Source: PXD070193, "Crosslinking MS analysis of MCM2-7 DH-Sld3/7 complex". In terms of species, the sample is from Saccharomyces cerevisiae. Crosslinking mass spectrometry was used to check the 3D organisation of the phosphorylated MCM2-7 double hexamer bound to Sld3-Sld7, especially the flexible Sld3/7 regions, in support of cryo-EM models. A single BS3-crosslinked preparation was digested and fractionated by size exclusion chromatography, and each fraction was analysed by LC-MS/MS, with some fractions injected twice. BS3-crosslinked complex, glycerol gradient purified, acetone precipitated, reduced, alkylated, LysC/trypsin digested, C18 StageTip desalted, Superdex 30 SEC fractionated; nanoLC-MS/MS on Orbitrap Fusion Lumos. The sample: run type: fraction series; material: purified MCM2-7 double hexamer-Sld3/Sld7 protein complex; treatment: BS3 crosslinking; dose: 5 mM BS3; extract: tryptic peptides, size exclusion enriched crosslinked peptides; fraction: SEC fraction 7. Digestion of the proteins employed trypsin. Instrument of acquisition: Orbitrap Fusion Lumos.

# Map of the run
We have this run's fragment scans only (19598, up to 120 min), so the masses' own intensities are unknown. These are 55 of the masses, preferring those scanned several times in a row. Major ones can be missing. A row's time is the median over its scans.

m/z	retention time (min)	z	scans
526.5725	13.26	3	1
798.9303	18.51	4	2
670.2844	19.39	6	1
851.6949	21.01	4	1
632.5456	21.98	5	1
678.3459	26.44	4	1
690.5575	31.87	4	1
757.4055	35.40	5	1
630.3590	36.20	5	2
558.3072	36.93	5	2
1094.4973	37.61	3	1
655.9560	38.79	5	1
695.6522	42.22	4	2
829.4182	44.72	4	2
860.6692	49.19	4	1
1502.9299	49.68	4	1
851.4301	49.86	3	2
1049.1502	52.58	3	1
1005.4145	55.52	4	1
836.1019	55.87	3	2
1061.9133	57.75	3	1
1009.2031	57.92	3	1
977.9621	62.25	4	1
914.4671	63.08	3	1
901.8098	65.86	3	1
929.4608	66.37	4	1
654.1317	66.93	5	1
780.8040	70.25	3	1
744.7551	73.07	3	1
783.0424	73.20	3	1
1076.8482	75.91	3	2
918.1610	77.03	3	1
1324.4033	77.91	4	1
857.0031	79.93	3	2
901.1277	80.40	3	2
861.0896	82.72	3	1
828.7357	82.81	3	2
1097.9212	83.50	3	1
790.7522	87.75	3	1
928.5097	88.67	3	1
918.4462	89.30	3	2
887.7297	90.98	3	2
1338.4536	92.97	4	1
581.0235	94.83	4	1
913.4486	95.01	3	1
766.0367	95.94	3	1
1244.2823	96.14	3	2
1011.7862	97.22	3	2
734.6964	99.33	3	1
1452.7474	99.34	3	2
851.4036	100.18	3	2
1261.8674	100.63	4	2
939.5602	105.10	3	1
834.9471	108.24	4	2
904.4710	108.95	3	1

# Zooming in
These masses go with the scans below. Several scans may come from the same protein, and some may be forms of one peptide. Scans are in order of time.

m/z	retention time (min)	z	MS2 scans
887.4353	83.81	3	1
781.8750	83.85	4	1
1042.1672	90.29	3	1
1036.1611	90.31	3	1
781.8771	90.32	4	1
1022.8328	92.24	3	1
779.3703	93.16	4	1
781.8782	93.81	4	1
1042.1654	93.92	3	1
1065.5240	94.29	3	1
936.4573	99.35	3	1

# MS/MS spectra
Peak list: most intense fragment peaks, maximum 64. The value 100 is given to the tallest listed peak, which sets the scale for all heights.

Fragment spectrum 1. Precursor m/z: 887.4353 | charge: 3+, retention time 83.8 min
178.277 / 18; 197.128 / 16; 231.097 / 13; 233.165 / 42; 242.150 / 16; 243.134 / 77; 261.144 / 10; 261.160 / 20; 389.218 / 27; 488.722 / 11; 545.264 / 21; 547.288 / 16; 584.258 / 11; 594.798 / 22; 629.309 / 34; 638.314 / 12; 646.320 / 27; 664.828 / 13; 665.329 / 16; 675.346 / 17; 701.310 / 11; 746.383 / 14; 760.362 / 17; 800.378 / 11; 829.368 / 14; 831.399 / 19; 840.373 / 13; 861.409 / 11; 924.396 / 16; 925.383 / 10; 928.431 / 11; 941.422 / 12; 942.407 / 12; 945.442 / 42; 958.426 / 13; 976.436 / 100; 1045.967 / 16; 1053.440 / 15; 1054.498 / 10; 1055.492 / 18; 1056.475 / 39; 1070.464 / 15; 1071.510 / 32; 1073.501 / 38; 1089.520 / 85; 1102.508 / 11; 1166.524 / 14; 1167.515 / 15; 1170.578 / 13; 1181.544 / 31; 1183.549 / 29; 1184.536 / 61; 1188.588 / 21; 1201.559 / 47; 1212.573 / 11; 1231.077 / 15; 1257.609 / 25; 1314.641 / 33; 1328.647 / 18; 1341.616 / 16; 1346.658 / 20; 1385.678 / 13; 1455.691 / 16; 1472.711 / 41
Putative IDs: {"FLQGTQADDLVSAIQQNANHFTEL": "almost certain"}
From: DNA replication licensing factor MCM7 (MCM7, P38132)
Peak assignments: [(261.144, "y2"), (646.320, "y5"), (760.362, "y6"), (831.399, "y7"), (945.442, "y8"), (1073.501, "y9"), (1201.559, "y10"), (1314.641, "y11"), (1385.678, "y12"), (1472.711, "y13"), (261.160, "b2"), (389.218, "b3"), (547.288, "b5"), (675.346, "b6"), (746.383, "b7"), (861.409, "b8"), (976.436, "b9"), (1089.520, "b10"), (1188.588, "b11"), (1346.658, "b13"), (243.134, "y2-H2O"), (1055.492, "y9-H2O"), (1056.475, "y9-NH3"), (1183.549, "y10-H2O"), (1184.536, "y10-NH3"), (1455.691, "y13-NH3"), (958.426, "b9-H2O"), (1071.510, "b10-H2O"), (1170.578, "b11-H2O"), (1257.609, "b12-H2O"), (1328.647, "b13-H2O"), (233.165, "a2"), (231.097, "int TE"), (242.150, "int LQ")]

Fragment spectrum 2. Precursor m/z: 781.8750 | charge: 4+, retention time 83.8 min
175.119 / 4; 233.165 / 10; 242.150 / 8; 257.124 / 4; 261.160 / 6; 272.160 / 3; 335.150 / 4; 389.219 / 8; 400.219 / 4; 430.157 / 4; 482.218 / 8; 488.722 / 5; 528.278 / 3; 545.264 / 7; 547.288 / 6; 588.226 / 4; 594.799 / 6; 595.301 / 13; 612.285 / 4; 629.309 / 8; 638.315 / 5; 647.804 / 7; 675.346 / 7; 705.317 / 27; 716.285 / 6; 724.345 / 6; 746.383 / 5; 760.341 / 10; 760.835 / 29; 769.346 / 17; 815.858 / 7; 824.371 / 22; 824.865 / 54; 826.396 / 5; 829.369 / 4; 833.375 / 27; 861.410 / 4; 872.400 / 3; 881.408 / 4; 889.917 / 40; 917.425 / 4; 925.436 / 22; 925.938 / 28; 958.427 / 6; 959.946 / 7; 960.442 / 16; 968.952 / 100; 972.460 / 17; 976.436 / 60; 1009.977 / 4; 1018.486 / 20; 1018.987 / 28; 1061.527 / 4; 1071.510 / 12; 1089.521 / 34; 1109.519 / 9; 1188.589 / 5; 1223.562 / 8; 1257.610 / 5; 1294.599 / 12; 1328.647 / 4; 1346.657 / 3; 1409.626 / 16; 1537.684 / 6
Compared with scan 1, the neutral mass is about 464.19 Da heavier. Shared peaks include that scan's b5, b6, b7, b8, b9, b10, b11 and b13. Moved by the same mass: scan 1's y8 to 1409.626 (y11 here), y9 to 1537.684 (y12 here).
Putative IDs: {"FLQGTQADDLVSAIQQN(+0.98)ANHFTELFC(+57.02)R": "almost certain"}
From: DNA replication licensing factor MCM7 (MCM7, P38132)
Peak assignments: [(175.119, "y1"), (335.150, "y2"), (482.218, "y3"), (595.301, "y4"), (724.345, "y5"), (972.460, "y7"), (1109.519, "y8"), (1223.562, "y9"), (612.285, "y9++"), (1294.599, "y10"), (647.804, "y10++"), (1409.626, "y11"), (705.317, "y11++"), (1537.684, "y12"), (769.346, "y12++"), (833.375, "y13++"), (889.917, "y14++"), (925.436, "y15++"), (968.952, "y16++"), (1018.486, "y17++"), (261.160, "b2"), (389.219, "b3"), (547.288, "b5"), (675.346, "b6"), (746.383, "b7"), (861.410, "b8"), (976.436, "b9"), (1089.521, "b10"), (1188.589, "b11"), (1346.657, "b13"), (760.341, "y12-H2O++"), (760.835, "y12-NH3++"), (824.371, "y13-H2O++"), (824.865, "y13-NH3++"), (881.408, "y14-NH3++"), (959.946, "y16-H2O++"), (960.442, "y16-NH3++"), (1009.977, "y17-NH3++"), (958.427, "b9-H2O"), (1071.510, "b10-H2O"), (1257.610, "b12-H2O"), (1328.647, "b13-H2O"), (233.165, "a2"), (1061.527, "a10"), (242.150, "int LQ"), (257.124, "int QQ"), (272.160, "int SAI"), (400.219, "int LQGT"), (430.157, "int QADD"), (925.938, "y15++ M+1"), (1018.987, "y17++ M+1")]

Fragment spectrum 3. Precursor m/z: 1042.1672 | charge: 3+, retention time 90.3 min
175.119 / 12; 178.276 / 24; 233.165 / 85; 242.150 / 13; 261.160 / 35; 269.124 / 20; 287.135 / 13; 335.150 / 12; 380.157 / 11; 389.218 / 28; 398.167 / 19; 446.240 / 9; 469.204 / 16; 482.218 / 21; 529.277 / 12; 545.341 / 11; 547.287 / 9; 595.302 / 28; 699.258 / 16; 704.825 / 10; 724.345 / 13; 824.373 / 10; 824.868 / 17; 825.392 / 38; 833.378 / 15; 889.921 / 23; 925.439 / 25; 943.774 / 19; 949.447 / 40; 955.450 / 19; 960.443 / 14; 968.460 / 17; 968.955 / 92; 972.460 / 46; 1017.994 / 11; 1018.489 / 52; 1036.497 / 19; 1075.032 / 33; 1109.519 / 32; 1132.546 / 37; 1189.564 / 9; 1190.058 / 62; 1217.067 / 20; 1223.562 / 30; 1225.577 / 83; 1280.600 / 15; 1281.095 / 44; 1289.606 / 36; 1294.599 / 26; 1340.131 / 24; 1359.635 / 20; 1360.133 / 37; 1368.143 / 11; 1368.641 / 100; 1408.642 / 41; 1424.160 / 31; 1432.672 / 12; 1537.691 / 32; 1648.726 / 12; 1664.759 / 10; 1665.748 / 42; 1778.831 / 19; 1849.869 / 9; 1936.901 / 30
The same neutral mass as scan 2, at another charge, but 6 min later. A modification may sit on another residue here, which would move the fragments between the two sites. The peaks in common include that scan's y9, y10, y12, y13++, y14++, y15++, y16++ and y17++.
Putative IDs: {"FLQGTQADDLVSAIQQ(+0.98)NANHFTELFC(+57.02)R": "highly likely"}
From: DNA replication licensing factor MCM7 (MCM7, P38132)
Peak assignments: [(175.119, "y1"), (335.150, "y2"), (482.218, "y3"), (595.302, "y4"), (724.345, "y5"), (825.392, "y6"), (972.460, "y7"), (1109.519, "y8"), (1223.562, "y9"), (1294.599, "y10"), (1408.642, "y11"), (704.825, "y11++"), (1537.691, "y12"), (1665.748, "y13"), (833.378, "y13++"), (1778.831, "y14"), (889.921, "y14++"), (1849.869, "y15"), (925.439, "y15++"), (1936.901, "y16"), (968.955, "y16++"), (1018.489, "y17++"), (1075.032, "y18++"), (1132.546, "y19++"), (1190.058, "y20++"), (1225.577, "y21++"), (1289.606, "y22++"), (1340.131, "y23++"), (1368.641, "y24++"), (1432.672, "y25++"), (955.450, "y25+++"), (261.160, "b2"), (389.218, "b3"), (446.240, "b4"), (547.287, "b5"), (1648.726, "y13-NH3"), (824.373, "y13-H2O++"), (824.868, "y13-NH3++"), (960.443, "y16-NH3++"), (1217.067, "y21-NH3++"), (1280.600, "y22-H2O++"), (1281.095, "y22-NH3++"), (1359.635, "y24-H2O++"), (1360.133, "y24-NH3++"), (1424.160, "y25-NH3++"), (529.277, "b5-H2O"), (233.165, "a2"), (1036.497, "precursor-NH3+++"), (242.150, "int LQ"), (269.124, "int QGT-H2O"), (287.135, "int QGT")]

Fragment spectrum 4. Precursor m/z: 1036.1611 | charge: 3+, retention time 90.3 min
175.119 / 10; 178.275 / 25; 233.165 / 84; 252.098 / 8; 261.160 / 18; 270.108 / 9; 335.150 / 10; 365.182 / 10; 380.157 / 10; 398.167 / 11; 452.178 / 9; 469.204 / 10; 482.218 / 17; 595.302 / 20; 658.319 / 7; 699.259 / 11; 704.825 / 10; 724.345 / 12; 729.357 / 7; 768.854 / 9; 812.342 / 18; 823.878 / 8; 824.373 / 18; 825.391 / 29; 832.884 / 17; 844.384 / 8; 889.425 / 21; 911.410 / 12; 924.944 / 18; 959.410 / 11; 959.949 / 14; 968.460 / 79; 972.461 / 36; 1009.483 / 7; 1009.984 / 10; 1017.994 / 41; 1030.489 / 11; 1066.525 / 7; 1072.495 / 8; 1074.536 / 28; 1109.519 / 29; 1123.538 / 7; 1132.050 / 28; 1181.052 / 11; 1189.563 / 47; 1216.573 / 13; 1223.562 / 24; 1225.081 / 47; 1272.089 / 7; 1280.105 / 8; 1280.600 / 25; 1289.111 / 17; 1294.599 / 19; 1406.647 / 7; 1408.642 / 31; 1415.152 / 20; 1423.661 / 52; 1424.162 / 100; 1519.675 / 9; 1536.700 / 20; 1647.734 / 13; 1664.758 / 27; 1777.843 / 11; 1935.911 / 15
Putative IDs: {"FLQ(-17.03)GTQADDLVSAIQQNANHFTELFC(+57.02)R": "about even", "FLQGTQ(-17.03)ADDLVSAIQQNANHFTELFC(+57.02)R": "less likely"}
From: DNA replication licensing factor MCM7 (MCM7, P38132), if the peptide is right
Peak assignments, assuming the first: [(175.119, "y1"), (335.150, "y2"), (482.218, "y3"), (595.302, "y4"), (724.345, "y5"), (825.391, "y6"), (972.461, "y7"), (1109.519, "y8"), (1223.562, "y9"), (1294.599, "y10"), (1408.642, "y11"), (704.825, "y11++"), (1536.700, "y12"), (768.854, "y12++"), (1664.758, "y13"), (832.884, "y13++"), (1777.843, "y14"), (889.425, "y14++"), (924.944, "y15++"), (1935.911, "y16"), (968.460, "y16++"), (1017.994, "y17++"), (1074.536, "y18++"), (1132.050, "y19++"), (1189.563, "y20++"), (1225.081, "y21++"), (1289.111, "y22++"), (1423.661, "y25++"), (261.160, "b2"), (658.319, "b6"), (729.357, "b7"), (844.384, "b8"), (959.410, "b9"), (1072.495, "b10"), (1519.675, "y12-NH3"), (1647.734, "y13-NH3"), (823.878, "y13-H2O++"), (824.373, "y13-NH3++"), (959.949, "y16-NH3++"), (1009.483, "y17-NH3++"), (1123.538, "y19-NH3++"), (1181.052, "y20-NH3++"), (1216.573, "y21-NH3++"), (1280.105, "y22-H2O++"), (1280.600, "y22-NH3++"), (1415.152, "y25-NH3++"), (233.165, "a2"), (1030.489, "precursor-NH3+++"), (252.098, "int Q(-17.03)GT-H2O"), (270.108, "int Q(-17.03)GT"), (398.167, "int Q(-17.03)GTQ"), (1009.984, "y17-NH3++ M+1"), (1424.162, "y25++ M+1")]

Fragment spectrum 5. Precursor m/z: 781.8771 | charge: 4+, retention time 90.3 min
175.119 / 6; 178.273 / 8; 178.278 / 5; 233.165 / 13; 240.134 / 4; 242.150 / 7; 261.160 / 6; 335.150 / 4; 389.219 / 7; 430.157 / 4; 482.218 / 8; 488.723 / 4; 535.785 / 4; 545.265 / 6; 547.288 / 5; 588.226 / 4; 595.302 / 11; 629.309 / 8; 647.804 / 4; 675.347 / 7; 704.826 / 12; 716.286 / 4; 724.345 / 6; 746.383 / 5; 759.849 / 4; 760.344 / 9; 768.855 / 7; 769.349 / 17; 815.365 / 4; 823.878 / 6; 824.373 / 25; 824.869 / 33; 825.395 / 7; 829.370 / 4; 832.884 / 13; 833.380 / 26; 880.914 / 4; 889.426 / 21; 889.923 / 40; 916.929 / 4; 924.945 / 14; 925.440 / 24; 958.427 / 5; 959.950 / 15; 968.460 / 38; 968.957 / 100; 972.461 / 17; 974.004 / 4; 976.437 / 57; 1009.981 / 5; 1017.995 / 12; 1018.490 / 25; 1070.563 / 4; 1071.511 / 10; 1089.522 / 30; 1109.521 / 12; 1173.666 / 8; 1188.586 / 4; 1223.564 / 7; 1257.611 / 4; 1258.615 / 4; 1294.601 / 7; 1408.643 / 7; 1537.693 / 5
Putative IDs: {"FLQGTQADDLVSAIQQNANHFTELFC(+57.02)R via the M+1 peak": "more likely than not", "FLQGTQADDLVSAIQQ(+0.98)NANHFTELFC(+57.02)R": "less likely"}
From: DNA replication licensing factor MCM7 (MCM7, P38132)
Peak assignments, assuming the first: [(175.119, "y1"), (335.150, "y2"), (482.218, "y3"), (595.302, "y4"), (724.345, "y5"), (825.395, "y6"), (972.461, "y7"), (1109.521, "y8"), (1223.564, "y9"), (1294.601, "y10"), (647.804, "y10++"), (1408.643, "y11"), (704.826, "y11++"), (768.855, "y12++"), (832.884, "y13++"), (889.426, "y14++"), (924.945, "y15++"), (968.460, "y16++"), (1017.995, "y17++"), (261.160, "b2"), (389.219, "b3"), (547.288, "b5"), (675.347, "b6"), (746.383, "b7"), (976.437, "b9"), (1089.522, "b10"), (1188.586, "b11"), (759.849, "y12-H2O++"), (760.344, "y12-NH3++"), (823.878, "y13-H2O++"), (824.373, "y13-NH3++"), (880.914, "y14-NH3++"), (959.950, "y16-NH3++"), (958.427, "b9-H2O"), (1071.511, "b10-H2O"), (1257.611, "b12-H2O"), (233.165, "a2"), (242.150, "int LQ"), (430.157, "int QADD"), (824.869, "y13-NH3++ M+1"), (833.380, "y13++ M+1"), (889.923, "y14++ M+1"), (925.440, "y15++ M+1"), (968.957, "y16++ M+1"), (1018.490, "y17++ M+1"), (1258.615, "b12-H2O M+1")]

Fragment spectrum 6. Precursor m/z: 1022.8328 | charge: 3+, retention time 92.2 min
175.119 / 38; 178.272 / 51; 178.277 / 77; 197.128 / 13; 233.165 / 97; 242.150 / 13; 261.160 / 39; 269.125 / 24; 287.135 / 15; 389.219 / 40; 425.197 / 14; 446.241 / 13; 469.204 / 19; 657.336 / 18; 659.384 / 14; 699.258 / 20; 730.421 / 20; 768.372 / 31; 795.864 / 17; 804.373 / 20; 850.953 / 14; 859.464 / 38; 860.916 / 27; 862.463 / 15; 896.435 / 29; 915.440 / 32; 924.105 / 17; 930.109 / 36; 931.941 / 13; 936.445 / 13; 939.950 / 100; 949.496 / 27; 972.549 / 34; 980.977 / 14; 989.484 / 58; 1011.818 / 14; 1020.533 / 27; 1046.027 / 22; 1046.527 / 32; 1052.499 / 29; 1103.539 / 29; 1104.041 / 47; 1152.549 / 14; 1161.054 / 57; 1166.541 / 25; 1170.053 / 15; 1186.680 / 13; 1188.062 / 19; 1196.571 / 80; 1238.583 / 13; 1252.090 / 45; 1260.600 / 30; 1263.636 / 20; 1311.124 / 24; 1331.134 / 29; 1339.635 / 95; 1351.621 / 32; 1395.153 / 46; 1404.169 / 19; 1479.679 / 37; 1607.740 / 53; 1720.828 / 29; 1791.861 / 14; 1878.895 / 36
Against scan 2, the neutral mass is about 57.99 Da lighter. The peaks in common include scan 2's b2, b3 and y1. Moved by the same mass, divided by the ion's charge: that scan's y11 to 1351.621, y12 to 1479.679, y13++ to 804.373, y14++ to 860.916, y15++ to 896.435.
Putative IDs: {"FLQGTQADDLVSAIQQNANHFTELFCR": "almost certain"}
From: DNA replication licensing factor MCM7 (MCM7, P38132)
Peak assignments: [(175.119, "y1"), (425.197, "y3"), (768.372, "y6"), (915.440, "y7"), (1052.499, "y8"), (1166.541, "y9"), (1351.621, "y11"), (1479.679, "y12"), (1607.740, "y13"), (804.373, "y13++"), (1720.828, "y14"), (860.916, "y14++"), (1791.861, "y15"), (896.435, "y15++"), (1878.895, "y16"), (939.950, "y16++"), (989.484, "y17++"), (1046.027, "y18++"), (1103.539, "y19++"), (1161.054, "y20++"), (1196.571, "y21++"), (1260.600, "y22++"), (1311.124, "y23++"), (1339.635, "y24++"), (261.160, "b2"), (389.219, "b3"), (446.241, "b4"), (795.864, "y13-NH3++"), (980.977, "y17-NH3++"), (1152.549, "y20-NH3++"), (1188.062, "y21-NH3++"), (1252.090, "y22-NH3++"), (1331.134, "y24-NH3++"), (657.336, "b6-H2O"), (233.165, "a2"), (242.150, "int LQ"), (269.125, "int QGT-H2O"), (287.135, "int QGT"), (1046.527, "y18++ M+1"), (1104.041, "y19++ M+1")]

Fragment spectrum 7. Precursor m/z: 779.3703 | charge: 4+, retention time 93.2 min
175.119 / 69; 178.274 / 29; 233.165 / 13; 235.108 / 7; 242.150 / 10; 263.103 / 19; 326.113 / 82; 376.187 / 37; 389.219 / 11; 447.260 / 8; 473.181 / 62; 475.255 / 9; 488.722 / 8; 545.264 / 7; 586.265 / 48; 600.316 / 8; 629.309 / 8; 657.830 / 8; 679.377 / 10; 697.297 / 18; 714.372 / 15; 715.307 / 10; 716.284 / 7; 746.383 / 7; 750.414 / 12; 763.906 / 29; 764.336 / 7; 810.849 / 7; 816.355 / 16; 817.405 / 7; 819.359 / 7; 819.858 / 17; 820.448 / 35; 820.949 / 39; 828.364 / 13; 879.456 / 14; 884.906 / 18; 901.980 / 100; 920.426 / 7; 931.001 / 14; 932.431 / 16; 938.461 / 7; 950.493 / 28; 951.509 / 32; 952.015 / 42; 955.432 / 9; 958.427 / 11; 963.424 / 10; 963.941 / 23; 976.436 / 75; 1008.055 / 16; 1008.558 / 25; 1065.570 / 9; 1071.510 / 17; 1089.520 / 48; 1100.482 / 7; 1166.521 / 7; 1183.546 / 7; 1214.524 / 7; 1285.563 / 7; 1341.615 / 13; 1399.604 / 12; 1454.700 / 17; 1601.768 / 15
Against scan 6, the neutral mass is about 47.98 Da heavier. Recurring here: that scan's b3 and y1. Shifted by that mass: that scan's y3 to 473.181, y6 to 816.355, y7 to 963.424, y8 to 1100.482, y9 to 1214.524.
Putative IDs: {"FLQGTQADDLVSAIQQNANHFTELFC(+47.98)R": "highly likely"}
From: DNA replication licensing factor MCM7 (MCM7, P38132)
Peak assignments: [(175.119, "y1"), (326.113, "y2"), (473.181, "y3"), (586.265, "y4"), (715.307, "y5"), (816.355, "y6"), (963.424, "y7"), (1100.482, "y8"), (1214.524, "y9"), (1285.563, "y10"), (1399.604, "y11"), (764.336, "y12++"), (828.364, "y13++"), (884.906, "y14++"), (920.426, "y15++"), (963.941, "y16++"), (389.219, "b3"), (746.383, "b7"), (976.436, "b9"), (1089.520, "b10"), (697.297, "y5-H2O"), (819.359, "y13-H2O++"), (819.858, "y13-NH3++"), (955.432, "y16-NH3++"), (958.427, "b9-H2O"), (1071.510, "b10-H2O"), (233.165, "a2"), (242.150, "int LQ")]

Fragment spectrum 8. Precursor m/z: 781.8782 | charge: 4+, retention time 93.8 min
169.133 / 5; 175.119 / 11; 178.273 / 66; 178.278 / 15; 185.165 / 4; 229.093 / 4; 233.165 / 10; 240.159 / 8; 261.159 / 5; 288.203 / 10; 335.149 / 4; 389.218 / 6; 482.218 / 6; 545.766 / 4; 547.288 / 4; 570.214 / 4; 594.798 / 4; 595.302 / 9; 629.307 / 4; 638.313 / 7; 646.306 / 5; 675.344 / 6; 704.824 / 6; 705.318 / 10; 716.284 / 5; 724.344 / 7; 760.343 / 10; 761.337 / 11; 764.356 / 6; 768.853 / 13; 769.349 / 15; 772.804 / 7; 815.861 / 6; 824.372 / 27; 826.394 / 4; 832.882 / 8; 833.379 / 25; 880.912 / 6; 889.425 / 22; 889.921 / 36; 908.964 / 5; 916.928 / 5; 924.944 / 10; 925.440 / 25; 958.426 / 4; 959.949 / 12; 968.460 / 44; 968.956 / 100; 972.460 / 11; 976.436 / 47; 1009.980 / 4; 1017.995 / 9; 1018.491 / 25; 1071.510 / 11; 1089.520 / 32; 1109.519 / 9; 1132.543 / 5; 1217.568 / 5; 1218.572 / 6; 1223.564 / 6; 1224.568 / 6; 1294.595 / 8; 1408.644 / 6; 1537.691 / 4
Putative IDs: {"FLQGTQADDLVSAIQQNANHFTELFC(+57.02)R via the M+1 peak": "about even", "FLQGTQADDLVSAIQQ(+0.98)NANHFTELFC(+57.02)R": "less likely", "FLQGTQADDLVSAIQ(+0.98)QNANHFTELFC(+57.02)R": "less likely"}
From: DNA replication licensing factor MCM7 (MCM7, P38132)
Peak assignments, assuming the first: [(175.119, "y1"), (335.149, "y2"), (482.218, "y3"), (595.302, "y4"), (724.344, "y5"), (972.460, "y7"), (1109.519, "y8"), (1223.564, "y9"), (1294.595, "y10"), (1408.644, "y11"), (704.824, "y11++"), (768.853, "y12++"), (832.882, "y13++"), (889.425, "y14++"), (924.944, "y15++"), (968.460, "y16++"), (1017.995, "y17++"), (261.159, "b2"), (389.218, "b3"), (547.288, "b5"), (675.344, "b6"), (976.436, "b9"), (1089.520, "b10"), (760.343, "y12-NH3++"), (824.372, "y13-NH3++"), (880.912, "y14-NH3++"), (959.949, "y16-NH3++"), (958.426, "b9-H2O"), (1071.510, "b10-H2O"), (233.165, "a2"), (769.349, "y12++ M+1"), (833.379, "y13++ M+1"), (889.921, "y14++ M+1"), (925.440, "y15++ M+1"), (968.956, "y16++ M+1"), (1018.491, "y17++ M+1"), (1224.568, "y9 M+1")]

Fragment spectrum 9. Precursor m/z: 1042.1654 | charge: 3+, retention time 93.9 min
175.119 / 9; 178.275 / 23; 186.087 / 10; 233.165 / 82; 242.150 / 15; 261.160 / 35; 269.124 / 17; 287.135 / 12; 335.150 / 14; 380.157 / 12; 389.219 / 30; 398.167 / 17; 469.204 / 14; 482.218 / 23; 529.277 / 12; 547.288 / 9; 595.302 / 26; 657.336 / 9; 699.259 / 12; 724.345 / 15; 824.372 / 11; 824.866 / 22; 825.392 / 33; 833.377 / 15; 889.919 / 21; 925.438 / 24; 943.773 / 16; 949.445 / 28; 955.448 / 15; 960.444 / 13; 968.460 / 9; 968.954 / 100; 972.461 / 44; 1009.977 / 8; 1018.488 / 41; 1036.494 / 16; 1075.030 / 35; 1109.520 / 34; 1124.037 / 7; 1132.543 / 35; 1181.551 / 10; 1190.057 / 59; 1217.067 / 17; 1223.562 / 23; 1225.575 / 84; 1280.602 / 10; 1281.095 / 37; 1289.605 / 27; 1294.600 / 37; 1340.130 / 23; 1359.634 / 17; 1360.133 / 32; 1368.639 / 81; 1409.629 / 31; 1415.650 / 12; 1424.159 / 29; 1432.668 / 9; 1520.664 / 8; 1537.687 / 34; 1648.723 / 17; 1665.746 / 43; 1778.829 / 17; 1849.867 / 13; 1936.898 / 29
Same neutral mass as scan 2, in a different charge state, but 10 min later. Shared peaks include that scan's y10, y11, y12, y13++, y14++, y15++, y16++ and y17++.
Putative IDs: {"FLQGTQADDLVSAIQQN(+0.98)ANHFTELFC(+57.02)R": "almost certain"}
From: DNA replication licensing factor MCM7 (MCM7, P38132)
Peak assignments: [(175.119, "y1"), (335.150, "y2"), (482.218, "y3"), (595.302, "y4"), (724.345, "y5"), (825.392, "y6"), (972.461, "y7"), (1109.520, "y8"), (1223.562, "y9"), (1294.600, "y10"), (1409.629, "y11"), (1537.687, "y12"), (1665.746, "y13"), (833.377, "y13++"), (1778.829, "y14"), (889.919, "y14++"), (1849.867, "y15"), (925.438, "y15++"), (1936.898, "y16"), (968.954, "y16++"), (1018.488, "y17++"), (1075.030, "y18++"), (1132.543, "y19++"), (1190.057, "y20++"), (1225.575, "y21++"), (1289.605, "y22++"), (1340.130, "y23++"), (1368.639, "y24++"), (1432.668, "y25++"), (955.448, "y25+++"), (261.160, "b2"), (389.219, "b3"), (547.288, "b5"), (1520.664, "y12-NH3"), (1648.723, "y13-NH3"), (824.372, "y13-H2O++"), (824.866, "y13-NH3++"), (960.444, "y16-NH3++"), (1009.977, "y17-NH3++"), (1124.037, "y19-NH3++"), (1181.551, "y20-NH3++"), (1217.067, "y21-NH3++"), (1280.602, "y22-H2O++"), (1281.095, "y22-NH3++"), (1359.634, "y24-H2O++"), (1360.133, "y24-NH3++"), (1424.159, "y25-NH3++"), (529.277, "b5-H2O"), (657.336, "b6-H2O"), (233.165, "a2"), (1036.494, "precursor-NH3+++"), (186.087, "int QG"), (242.150, "int LQ"), (269.124, "int QGT-H2O"), (287.135, "int QGT")]

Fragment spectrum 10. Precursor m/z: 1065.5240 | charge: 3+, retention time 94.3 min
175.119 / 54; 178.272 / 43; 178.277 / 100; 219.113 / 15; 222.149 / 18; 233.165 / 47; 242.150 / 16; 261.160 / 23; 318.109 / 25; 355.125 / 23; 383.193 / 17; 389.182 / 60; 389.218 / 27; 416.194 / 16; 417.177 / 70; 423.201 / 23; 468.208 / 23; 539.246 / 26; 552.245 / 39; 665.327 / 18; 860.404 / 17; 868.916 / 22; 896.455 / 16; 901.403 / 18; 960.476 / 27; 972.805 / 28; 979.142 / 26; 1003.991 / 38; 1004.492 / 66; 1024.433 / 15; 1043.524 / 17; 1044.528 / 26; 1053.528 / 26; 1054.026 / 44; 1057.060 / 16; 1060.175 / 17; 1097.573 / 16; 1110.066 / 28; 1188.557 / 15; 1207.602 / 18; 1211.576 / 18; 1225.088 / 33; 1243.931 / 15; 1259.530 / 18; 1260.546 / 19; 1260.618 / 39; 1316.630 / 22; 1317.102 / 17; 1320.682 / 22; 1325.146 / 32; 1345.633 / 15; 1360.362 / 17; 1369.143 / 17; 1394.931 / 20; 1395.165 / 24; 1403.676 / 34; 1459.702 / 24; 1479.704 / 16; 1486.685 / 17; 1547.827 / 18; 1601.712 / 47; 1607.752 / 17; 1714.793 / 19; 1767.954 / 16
Against scan 6, the neutral mass is about 128.07 Da heavier. Recurring here: scan 6's b2 and b3. Moved by the same mass, divided by the ion's charge: scan 6's y6 to 896.455 (y7 here), y7 to 1043.524 (y8 here), y11 to 1479.704 (y12 here), y12 to 1607.752 (y13 here), y15++ to 960.476 (y16++ here).
Putative IDs: {"FLQGTQADDLVSAIQQNANHFTELFC(+57.02)RA": "highly likely"}
From: DNA replication licensing factor MCM7 (MCM7, P38132)
Peak assignments: [(896.455, "y7"), (1043.524, "y8"), (1479.704, "y12"), (1607.752, "y13"), (960.476, "y16++"), (1003.991, "y17++"), (1053.528, "y18++"), (1110.066, "y19++"), (1225.088, "y21++"), (1260.618, "y22++"), (1403.676, "y25++"), (261.160, "b2"), (389.218, "b3"), (1395.165, "b25++"), (389.182, "y6-H2O++"), (1044.528, "y18-H2O++"), (233.165, "a2"), (1004.492, "y17++ M+1"), (1054.026, "y18++ M+1")]

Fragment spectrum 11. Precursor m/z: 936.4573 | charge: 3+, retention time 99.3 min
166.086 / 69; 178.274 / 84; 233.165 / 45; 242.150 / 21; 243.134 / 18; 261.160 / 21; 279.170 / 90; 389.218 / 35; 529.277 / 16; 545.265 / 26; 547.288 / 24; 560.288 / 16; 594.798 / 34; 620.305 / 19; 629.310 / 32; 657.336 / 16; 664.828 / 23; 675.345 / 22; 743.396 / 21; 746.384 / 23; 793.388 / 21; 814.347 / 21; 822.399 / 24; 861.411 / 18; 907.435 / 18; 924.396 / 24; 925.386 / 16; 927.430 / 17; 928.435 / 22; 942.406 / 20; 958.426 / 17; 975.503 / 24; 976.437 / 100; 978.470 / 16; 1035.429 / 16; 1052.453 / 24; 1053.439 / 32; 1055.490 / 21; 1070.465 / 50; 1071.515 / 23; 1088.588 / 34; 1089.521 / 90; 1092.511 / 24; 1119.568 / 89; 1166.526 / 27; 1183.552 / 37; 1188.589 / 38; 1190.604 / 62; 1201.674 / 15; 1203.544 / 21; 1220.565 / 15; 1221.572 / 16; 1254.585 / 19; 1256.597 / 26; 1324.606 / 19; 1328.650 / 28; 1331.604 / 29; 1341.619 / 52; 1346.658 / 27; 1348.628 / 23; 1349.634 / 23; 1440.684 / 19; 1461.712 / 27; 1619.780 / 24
Against scan 1, this peptide measures about 147.07 Da heavier. Recurring here: that scan's b5, b6, b7, b8, b9, b10, b11 and b13. Moved by the same mass: scan 1's y5 to 793.388 (y6 here), y6 to 907.435 (y7 here), y7 to 978.470 (y8 here), y8 to 1092.511 (y9 here), y9 to 1220.565 (y10 here).
Putative IDs: {"FLQGTQADDLVSAIQQNANHFTELF": "almost certain"}
From: DNA replication licensing factor MCM7 (MCM7, P38132)
Peak assignments: [(166.086, "y1"), (279.170, "y2"), (793.388, "y6"), (907.435, "y7"), (978.470, "y8"), (1092.511, "y9"), (1220.565, "y10"), (1348.628, "y11"), (1461.712, "y12"), (1619.780, "y14"), (261.160, "b2"), (389.218, "b3"), (547.288, "b5"), (675.345, "b6"), (746.384, "b7"), (861.411, "b8"), (976.437, "b9"), (1089.521, "b10"), (1188.589, "b11"), (1346.658, "b13"), (1203.544, "y10-NH3"), (1331.604, "y11-NH3"), (529.277, "b5-H2O"), (657.336, "b6-H2O"), (958.426, "b9-H2O"), (1071.515, "b10-H2O"), (1328.650, "b13-H2O"), (1256.597, "b23-NH3++"), (233.165, "a2"), (242.150, "int LQ"), (243.134, "int EL"), (1221.572, "y10 M+1"), (1349.634, "y11 M+1")]

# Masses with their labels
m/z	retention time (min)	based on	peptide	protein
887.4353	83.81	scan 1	FLQGTQADDLVSAIQQNANHFTEL	MCM7
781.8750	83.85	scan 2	FLQGTQADDLVSAIQQN(+0.98)ANHFTELFC(+57.02)R	MCM7
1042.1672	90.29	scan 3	FLQGTQADDLVSAIQQ(+0.98)NANHFTELFC(+57.02)R	MCM7
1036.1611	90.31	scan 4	FLQ(-17.03)GTQADDLVSAIQQNANHFTELFC(+57.02)R (only a guess)	MCM7, if the peptide is right
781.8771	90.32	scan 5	FLQGTQADDLVSAIQQNANHFTELFC(+57.02)R via the M+1 peak (uncertain)	MCM7
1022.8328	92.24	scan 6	FLQGTQADDLVSAIQQNANHFTELFCR	MCM7
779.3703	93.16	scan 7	FLQGTQADDLVSAIQQNANHFTELFC(+47.98)R	MCM7
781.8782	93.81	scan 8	FLQGTQADDLVSAIQQNANHFTELFC(+57.02)R via the M+1 peak (modification uncertain)	MCM7
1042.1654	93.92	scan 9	FLQGTQADDLVSAIQQN(+0.98)ANHFTELFC(+57.02)R	MCM7
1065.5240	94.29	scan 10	FLQGTQADDLVSAIQQNANHFTELFC(+57.02)RA	MCM7
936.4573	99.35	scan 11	FLQGTQADDLVSAIQQNANHFTELF	MCM7

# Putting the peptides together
- Scans 1, 2, 3, 5, 6, 7, 8, 9, 10 and 11: 4 peptides of DNA replication licensing factor MCM7 (MCM7, P38132). These scans cover residues 93-120 of its 845 residues. Scan 4 may belong here too.